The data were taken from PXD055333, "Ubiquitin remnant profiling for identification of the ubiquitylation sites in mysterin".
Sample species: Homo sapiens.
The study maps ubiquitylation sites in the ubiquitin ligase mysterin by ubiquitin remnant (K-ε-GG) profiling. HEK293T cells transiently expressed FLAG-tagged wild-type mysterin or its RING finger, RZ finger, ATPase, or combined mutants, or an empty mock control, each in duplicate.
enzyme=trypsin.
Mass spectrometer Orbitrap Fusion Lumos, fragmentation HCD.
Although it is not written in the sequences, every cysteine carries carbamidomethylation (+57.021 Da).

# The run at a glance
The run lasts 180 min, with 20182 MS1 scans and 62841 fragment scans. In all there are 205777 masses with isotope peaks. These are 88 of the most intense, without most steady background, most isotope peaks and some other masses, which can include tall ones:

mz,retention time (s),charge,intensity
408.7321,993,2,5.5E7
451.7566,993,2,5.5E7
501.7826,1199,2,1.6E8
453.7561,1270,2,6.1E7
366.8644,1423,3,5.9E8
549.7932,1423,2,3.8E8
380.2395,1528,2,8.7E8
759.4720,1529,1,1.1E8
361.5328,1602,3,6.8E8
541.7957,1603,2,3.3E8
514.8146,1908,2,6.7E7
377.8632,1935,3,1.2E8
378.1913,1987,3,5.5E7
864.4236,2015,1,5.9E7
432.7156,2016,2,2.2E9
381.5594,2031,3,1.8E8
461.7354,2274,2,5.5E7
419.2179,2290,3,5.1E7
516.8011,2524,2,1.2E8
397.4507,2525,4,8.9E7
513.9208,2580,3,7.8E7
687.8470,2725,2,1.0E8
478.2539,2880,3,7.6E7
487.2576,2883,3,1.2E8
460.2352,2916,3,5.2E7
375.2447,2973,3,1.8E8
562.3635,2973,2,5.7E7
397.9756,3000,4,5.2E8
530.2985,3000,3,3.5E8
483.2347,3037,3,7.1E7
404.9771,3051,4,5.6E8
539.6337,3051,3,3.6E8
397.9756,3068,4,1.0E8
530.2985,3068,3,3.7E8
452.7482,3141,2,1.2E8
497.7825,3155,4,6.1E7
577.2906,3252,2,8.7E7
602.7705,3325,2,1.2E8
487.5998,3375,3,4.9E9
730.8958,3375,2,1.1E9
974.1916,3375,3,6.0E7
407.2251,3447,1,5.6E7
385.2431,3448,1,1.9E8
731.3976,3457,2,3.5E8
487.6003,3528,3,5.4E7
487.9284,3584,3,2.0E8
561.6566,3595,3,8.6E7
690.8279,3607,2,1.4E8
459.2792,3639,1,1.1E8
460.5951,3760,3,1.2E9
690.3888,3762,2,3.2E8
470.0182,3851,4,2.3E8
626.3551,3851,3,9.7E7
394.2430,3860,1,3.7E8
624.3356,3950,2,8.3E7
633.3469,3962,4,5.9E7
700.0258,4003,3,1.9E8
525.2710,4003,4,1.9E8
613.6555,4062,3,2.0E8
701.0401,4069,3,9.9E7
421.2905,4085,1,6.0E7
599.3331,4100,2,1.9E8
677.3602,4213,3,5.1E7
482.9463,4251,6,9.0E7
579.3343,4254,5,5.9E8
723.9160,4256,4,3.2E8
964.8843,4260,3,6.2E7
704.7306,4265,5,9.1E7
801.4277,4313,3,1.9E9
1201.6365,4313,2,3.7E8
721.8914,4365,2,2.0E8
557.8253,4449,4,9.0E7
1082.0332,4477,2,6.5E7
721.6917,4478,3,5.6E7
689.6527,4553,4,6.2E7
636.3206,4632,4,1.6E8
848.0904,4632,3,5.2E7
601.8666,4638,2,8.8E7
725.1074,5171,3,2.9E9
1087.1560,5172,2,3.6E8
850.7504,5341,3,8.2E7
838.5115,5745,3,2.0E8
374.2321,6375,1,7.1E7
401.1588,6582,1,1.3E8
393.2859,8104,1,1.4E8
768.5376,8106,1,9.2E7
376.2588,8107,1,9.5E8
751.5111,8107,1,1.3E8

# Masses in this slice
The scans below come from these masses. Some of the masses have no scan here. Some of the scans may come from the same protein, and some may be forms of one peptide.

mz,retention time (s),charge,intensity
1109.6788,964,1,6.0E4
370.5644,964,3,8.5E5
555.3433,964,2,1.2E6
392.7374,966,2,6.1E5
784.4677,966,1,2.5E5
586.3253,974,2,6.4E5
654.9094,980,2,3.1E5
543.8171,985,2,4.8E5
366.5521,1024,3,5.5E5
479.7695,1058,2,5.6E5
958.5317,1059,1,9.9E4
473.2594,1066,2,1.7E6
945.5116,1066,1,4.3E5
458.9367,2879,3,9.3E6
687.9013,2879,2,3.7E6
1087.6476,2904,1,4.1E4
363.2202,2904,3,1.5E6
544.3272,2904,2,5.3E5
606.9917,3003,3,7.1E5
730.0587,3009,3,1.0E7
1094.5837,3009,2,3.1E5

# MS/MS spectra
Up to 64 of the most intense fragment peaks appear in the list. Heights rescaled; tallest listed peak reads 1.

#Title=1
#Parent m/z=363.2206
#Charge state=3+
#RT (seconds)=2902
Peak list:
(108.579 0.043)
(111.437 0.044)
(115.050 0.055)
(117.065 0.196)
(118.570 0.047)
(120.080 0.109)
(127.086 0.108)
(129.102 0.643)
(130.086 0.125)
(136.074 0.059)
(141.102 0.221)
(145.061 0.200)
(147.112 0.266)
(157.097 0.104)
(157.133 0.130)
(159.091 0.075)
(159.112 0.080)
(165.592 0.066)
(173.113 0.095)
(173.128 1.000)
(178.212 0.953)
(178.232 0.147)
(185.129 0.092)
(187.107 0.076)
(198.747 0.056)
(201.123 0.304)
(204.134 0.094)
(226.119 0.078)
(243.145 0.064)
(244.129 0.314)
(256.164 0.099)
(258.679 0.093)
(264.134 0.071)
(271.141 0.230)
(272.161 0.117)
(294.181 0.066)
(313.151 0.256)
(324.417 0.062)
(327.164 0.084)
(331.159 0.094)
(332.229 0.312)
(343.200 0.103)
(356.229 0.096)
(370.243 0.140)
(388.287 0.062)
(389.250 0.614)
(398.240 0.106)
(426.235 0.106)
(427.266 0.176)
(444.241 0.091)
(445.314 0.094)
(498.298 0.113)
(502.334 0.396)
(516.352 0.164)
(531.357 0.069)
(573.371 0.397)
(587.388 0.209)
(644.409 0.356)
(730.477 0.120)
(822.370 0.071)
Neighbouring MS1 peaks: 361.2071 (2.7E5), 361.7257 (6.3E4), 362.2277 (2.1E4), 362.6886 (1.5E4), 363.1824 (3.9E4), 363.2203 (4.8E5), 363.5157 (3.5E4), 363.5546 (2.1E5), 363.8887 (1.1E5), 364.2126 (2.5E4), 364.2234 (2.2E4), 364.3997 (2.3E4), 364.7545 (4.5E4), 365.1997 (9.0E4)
Annotation: y1 = 147.112, y2 = 389.250, y3 = 502.334, y4 = 573.371, y5 = 644.409, b2 = 145.061, b3 = 244.129, b4 = 331.159, b5 = 444.241, y1-18 = 129.102, y1-17 = 130.086, b3-18 = 226.119, b4-18 = 313.151, b5-18 = 426.235, a2 = 117.065, internal-LAA = 256.164, internal-SLA = 272.161, internal-SLAA = 343.200, internal-ALK(+114.04) = 427.266
Candidate peptides:
  SGVSLAALK(+114.04)K | 0.99

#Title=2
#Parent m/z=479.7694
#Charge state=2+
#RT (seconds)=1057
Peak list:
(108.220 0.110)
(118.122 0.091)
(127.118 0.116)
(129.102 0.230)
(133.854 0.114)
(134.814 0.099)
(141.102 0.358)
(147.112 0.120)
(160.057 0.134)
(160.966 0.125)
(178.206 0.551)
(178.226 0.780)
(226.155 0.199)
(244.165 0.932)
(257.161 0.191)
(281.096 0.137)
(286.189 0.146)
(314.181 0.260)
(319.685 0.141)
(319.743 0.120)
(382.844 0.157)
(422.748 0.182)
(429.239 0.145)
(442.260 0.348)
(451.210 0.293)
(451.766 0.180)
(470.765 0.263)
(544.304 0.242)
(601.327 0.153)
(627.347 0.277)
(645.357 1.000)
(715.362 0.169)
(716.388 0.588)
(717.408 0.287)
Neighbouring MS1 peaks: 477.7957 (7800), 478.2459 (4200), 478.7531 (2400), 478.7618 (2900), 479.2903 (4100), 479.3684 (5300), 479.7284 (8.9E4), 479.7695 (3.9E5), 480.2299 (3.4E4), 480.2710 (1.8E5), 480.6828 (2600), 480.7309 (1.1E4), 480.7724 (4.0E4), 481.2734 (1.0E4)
Annotation: y1 = 147.112, y2 = 244.165, y6 = 544.304, y7 = 645.357, y8 = 716.388, b2 = 314.181, b7 = 715.362, y1-18 = 129.102, y2-18 = 226.155, y7-18 = 627.347, a2 = 286.189, precursor-18^2 = 470.765
Candidate peptides:
  K(+114.04)ATGAATPK | 0.99

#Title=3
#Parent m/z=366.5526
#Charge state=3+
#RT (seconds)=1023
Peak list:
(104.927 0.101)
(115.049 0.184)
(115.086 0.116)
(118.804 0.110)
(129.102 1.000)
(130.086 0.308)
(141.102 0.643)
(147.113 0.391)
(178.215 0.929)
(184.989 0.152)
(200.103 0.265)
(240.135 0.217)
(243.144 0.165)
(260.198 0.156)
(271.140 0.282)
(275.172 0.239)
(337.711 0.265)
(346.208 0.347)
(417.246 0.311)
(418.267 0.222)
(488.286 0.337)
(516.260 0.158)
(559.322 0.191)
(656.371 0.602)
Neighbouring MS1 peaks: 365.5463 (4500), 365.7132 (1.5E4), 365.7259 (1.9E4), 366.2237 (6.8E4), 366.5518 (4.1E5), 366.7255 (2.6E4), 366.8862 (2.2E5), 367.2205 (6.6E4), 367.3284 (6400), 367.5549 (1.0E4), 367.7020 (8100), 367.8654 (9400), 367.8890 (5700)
Annotation: y1 = 147.113, y3 = 275.172, y4 = 346.208, y5 = 417.246, y6 = 488.286, y7 = 559.322, y8 = 656.371, y1-18 = 129.102, y1-17 = 130.086, internal-AAG = 200.103, internal-PAA = 240.135, internal-AAAG = 271.140
Candidate peptides:
  AK(+114.04)KPAAAAGAK | 0.60
  AKK(+114.04)PAAAAGAK | 0.35
The site of the modification is ambiguous.

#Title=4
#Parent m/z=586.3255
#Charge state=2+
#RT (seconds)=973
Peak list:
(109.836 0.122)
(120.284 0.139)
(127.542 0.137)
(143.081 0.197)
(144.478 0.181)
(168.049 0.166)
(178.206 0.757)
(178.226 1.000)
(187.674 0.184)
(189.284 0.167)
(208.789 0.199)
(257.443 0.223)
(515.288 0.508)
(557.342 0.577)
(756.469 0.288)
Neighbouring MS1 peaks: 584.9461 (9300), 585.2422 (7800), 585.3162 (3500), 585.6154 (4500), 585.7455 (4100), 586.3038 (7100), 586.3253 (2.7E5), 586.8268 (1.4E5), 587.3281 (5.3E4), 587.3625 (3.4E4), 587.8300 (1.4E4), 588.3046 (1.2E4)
Annotation: y4 = 557.342, y6 = 756.469, y9^2 = 515.288, b2 = 143.081
Candidate peptides:
  AASGEAKPK(+114.04)AK | 0.80
  AASGEAKPKAK(+114.04) | 0.10
The site of the modification is ambiguous.

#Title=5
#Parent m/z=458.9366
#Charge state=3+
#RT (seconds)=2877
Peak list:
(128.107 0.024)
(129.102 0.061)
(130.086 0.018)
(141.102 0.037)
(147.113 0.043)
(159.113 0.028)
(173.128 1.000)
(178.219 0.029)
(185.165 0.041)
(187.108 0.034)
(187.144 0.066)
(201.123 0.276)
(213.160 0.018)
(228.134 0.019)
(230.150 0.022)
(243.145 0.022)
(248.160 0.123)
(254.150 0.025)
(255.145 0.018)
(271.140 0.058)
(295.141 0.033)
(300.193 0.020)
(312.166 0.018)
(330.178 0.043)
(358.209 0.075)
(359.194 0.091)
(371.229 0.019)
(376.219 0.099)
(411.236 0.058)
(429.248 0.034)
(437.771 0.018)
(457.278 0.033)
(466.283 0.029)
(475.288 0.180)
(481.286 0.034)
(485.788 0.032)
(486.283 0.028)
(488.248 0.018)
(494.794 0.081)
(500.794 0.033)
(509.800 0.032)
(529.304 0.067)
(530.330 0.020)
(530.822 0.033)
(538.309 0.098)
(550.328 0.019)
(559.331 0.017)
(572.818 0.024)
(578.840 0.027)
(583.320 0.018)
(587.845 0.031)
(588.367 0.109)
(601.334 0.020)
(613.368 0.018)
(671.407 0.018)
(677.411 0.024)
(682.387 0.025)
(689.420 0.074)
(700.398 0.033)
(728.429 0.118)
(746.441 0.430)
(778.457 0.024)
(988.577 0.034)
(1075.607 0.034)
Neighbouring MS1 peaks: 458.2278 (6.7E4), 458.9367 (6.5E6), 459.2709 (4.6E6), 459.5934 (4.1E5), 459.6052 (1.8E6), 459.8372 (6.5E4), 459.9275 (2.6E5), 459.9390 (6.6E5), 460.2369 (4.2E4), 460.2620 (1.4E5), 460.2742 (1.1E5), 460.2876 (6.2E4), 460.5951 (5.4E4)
Annotation: y1 = 147.113, y2 = 248.160, y3 = 376.219, y4 = 475.288, y5 = 588.367, y6 = 689.420, y7 = 746.441, y8 = 988.577, y8^2 = 494.794, y9 = 1075.607, y9^2 = 538.309, y10^2 = 587.845, b2 = 201.123, b3 = 300.193, y1-18 = 129.102, y1-17 = 130.086, y2-18 = 230.150, y3-18 = 358.209, y3-17 = 359.194, y4-18 = 457.278, y6-18 = 671.407, y7-18 = 728.429, y8-18^2 = 485.788, y8-17^2 = 486.283, y9-18^2 = 529.304, y10-18^2 = 578.840, a2 = 173.128, internal-VS-28 = 159.113, internal-LV-28 = 185.165, internal-VS = 187.108, internal-LV = 213.160, internal-VQ = 228.134, internal-SK(+114.04)-18 = 312.166, internal-SK(+114.04) = 330.178, internal-GTLV = 371.229, internal-VSK(+114.04)-18 = 411.236, internal-VSK(+114.04) = 429.248, internal-SK(+114.04)GT = 488.248
Candidate peptides:
  SLVSK(+114.04)GTLVQTK | 0.99

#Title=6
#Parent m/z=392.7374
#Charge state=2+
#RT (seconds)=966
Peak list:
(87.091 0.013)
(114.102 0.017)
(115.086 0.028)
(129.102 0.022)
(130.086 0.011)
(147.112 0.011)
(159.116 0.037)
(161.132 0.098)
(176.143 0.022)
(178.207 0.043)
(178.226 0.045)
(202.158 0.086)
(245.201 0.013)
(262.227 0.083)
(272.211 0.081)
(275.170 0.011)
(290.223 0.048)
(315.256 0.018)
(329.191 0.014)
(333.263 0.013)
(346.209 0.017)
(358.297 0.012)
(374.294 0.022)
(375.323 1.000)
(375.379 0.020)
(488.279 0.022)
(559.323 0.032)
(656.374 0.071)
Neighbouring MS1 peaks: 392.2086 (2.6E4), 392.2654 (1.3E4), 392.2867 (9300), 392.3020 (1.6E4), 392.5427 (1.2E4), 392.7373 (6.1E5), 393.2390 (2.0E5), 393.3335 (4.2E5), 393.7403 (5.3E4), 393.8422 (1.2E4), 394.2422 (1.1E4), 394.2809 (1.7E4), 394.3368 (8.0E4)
Annotation: y1 = 147.112, y3 = 275.170, y4 = 346.209, y6 = 488.279, y7 = 559.323, y8 = 656.374, y1-18 = 129.102, y1-17 = 130.086
Candidate peptides:
  KPAAAAGAK | 0.90

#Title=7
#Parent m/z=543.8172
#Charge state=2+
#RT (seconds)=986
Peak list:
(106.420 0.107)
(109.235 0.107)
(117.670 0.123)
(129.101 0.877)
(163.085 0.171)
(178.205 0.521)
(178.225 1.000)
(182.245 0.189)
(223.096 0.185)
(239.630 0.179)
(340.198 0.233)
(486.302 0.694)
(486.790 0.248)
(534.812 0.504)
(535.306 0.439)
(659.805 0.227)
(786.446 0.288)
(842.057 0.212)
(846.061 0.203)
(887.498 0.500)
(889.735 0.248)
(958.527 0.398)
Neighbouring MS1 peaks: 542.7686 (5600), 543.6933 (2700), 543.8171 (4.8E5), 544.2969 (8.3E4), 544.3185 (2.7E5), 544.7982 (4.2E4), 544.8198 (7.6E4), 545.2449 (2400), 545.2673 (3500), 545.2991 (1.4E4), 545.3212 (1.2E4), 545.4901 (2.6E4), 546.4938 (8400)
Annotation: y3 = 486.302, y7 = 786.446, y8 = 887.498, y9 = 958.527, y1-18 = 129.101, b4-18 = 340.198, precursor-18^2 = 534.812, precursor-17^2 = 535.306
Candidate peptides:
  KATGAATPK(+114.04)K | 0.80
  KATGAATPKK(+114.04) | 0.05
The site of the modification is ambiguous.

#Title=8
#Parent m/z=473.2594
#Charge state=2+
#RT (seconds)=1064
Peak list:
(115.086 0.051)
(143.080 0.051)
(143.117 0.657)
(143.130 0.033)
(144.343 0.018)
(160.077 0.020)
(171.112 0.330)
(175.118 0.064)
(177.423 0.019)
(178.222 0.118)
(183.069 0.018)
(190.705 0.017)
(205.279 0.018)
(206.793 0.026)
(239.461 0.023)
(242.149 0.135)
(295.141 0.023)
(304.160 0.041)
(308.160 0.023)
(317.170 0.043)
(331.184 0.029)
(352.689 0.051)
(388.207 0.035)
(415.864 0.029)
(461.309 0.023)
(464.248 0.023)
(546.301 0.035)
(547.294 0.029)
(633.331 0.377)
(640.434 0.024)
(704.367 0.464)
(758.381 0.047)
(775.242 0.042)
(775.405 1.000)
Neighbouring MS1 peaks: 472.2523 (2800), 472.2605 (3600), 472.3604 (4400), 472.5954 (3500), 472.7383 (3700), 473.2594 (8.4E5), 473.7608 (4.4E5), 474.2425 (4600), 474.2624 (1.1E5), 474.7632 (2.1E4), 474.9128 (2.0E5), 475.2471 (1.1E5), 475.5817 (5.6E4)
Annotation: y1 = 175.118, y2 = 304.160, y3 = 546.301, y4 = 633.331, y4^2 = 317.170, y5 = 704.367, y5^2 = 352.689, y6 = 775.405, y6^2 = 388.207, b2 = 171.112, b3 = 242.149, y4-18^2 = 308.160, y6-17 = 758.381, a2 = 143.117, precursor-18^2 = 464.248, internal-AA-28 = 115.086, internal-AA = 143.080
Candidate peptides:
  AVAASK(+114.04)ER | 0.99

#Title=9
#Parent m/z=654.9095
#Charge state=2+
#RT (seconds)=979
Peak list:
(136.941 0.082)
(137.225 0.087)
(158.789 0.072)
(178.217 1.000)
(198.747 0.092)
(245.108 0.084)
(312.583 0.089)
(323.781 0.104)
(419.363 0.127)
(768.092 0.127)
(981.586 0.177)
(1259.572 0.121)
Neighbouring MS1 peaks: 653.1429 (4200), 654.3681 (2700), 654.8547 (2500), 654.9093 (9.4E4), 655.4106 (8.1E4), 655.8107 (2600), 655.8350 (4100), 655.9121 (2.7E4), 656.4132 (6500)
Annotation: y9 = 981.586
Candidate peptides:
  AKKPAGAAKK(+114.04)PK | 0.25
  AKKPAGAAK(+114.04)KPK | 0.25
  AKKPAGAAKKPK(+114.04) | 0.05
The site of the modification is ambiguous.

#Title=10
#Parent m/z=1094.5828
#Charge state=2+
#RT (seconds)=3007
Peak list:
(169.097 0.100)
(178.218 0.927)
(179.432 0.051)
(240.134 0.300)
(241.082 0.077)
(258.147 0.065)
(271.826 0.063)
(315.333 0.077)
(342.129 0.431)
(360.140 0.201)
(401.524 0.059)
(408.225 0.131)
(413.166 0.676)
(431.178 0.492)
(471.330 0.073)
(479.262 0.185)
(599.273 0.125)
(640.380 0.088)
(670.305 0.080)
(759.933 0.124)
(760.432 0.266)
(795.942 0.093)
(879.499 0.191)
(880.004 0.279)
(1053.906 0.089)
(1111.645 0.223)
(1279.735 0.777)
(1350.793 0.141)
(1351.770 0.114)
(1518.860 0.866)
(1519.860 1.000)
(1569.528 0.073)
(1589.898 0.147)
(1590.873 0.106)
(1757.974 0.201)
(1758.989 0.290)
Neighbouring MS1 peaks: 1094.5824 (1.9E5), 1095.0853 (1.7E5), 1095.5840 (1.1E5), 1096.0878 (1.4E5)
Annotation: y4 = 471.330, y9 = 1111.645, y11 = 1279.735, y11^2 = 640.380, y14 = 1518.860, y14^2 = 759.933, y15 = 1589.898, y17 = 1757.974, y17^2 = 879.499, b3 = 360.140, b4 = 431.178, b6 = 599.273, b7 = 670.305, b2-18 = 241.082, b3-18 = 342.129, b4-18 = 413.166, internal-AP = 169.097, internal-APA = 240.134, internal-PAAPA = 408.225, internal-PAAPAA = 479.262, y17^2 iso1 = 880.004, y14 iso1 = 1519.860, y17 iso1 = 1758.989
Candidate peptides:
  (+42.01)-SETAPAAPAAPAPAEK(+114.04)TPVKK | 0.85

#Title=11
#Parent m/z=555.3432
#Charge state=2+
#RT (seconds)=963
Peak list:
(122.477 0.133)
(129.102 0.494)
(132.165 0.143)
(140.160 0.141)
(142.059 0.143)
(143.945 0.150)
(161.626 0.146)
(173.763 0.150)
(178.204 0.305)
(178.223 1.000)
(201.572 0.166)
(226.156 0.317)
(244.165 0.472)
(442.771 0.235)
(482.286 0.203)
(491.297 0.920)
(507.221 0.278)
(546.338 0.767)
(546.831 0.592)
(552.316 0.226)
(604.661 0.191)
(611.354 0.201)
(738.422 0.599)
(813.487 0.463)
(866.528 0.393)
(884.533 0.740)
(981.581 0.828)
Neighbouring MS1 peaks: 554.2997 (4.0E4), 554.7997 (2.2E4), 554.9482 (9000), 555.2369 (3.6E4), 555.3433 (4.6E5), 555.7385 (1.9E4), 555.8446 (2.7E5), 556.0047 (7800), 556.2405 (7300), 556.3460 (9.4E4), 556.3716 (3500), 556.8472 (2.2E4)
Annotation: y2 = 244.165, y7 = 813.487, y8 = 884.533, y8^2 = 442.771, y9 = 981.581, y9^2 = 491.297, b2 = 226.156, b7 = 738.422, b8 = 866.528, b9^2 = 482.286, y1-18 = 129.102, precursor-18^2 = 546.338, precursor-17^2 = 546.831
Candidate peptides:
  KPAGAAK(+114.04)KPK | 0.85
  KPAGAAKK(+114.04)PK | 0.15
The site of the modification is ambiguous.

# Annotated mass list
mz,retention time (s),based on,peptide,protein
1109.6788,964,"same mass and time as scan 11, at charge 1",KPAGAAK(+114.04)KPK (site uncertain),H1-4 (or a close relative)
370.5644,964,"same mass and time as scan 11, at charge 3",KPAGAAK(+114.04)KPK (site uncertain),H1-4 (or a close relative)
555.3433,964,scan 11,KPAGAAK(+114.04)KPK (site uncertain),H1-4 (or a close relative)
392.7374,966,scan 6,KPAAAAGAK,H1-4
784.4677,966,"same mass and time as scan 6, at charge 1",KPAAAAGAK,H1-4
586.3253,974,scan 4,AASGEAKPK(+114.04)AK (site uncertain),H1-4 (or a close relative)
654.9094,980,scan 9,AKKPAGAAKK(+114.04)PK (only a guess),"H1-4, if the peptide is right"
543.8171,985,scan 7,KATGAATPK(+114.04)K (site uncertain),H1-4
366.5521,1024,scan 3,AK(+114.04)KPAAAAGAK (site uncertain),H1-4
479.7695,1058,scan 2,K(+114.04)ATGAATPK,H1-4
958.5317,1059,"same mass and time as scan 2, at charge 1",K(+114.04)ATGAATPK,H1-4
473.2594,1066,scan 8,AVAASK(+114.04)ER,H1-4 (or a close relative)
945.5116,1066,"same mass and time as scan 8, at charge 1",AVAASK(+114.04)ER,H1-4 (or a close relative)
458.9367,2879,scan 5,SLVSK(+114.04)GTLVQTK,H1-4 (or a close relative)
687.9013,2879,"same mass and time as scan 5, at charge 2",SLVSK(+114.04)GTLVQTK,H1-4 (or a close relative)
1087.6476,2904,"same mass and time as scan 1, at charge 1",SGVSLAALK(+114.04)K,H1-4 (or a close relative)
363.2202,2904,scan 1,SGVSLAALK(+114.04)K,H1-4 (or a close relative)
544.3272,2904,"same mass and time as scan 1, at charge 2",SGVSLAALK(+114.04)K,H1-4 (or a close relative)
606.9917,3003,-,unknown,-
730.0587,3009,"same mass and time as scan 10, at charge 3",(+42.01)-SETAPAAPAAPAPAEK(+114.04)TPVKK,H1-4
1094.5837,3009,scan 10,(+42.01)-SETAPAAPAAPAPAEK(+114.04)TPVKK,H1-4

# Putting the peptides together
- Scans 1, 2, 3, 4, 5, 6, 7, 8, 10 and 11: 10 peptides of Histone H1.4 (H1-4, P10412). These scans cover residues 2-22, 47-64, 86-97, 111-121, 130-149 and 158-168 of its 219 residues. 5 of the peptides could also come from a close relative. Scan 9 may belong here too.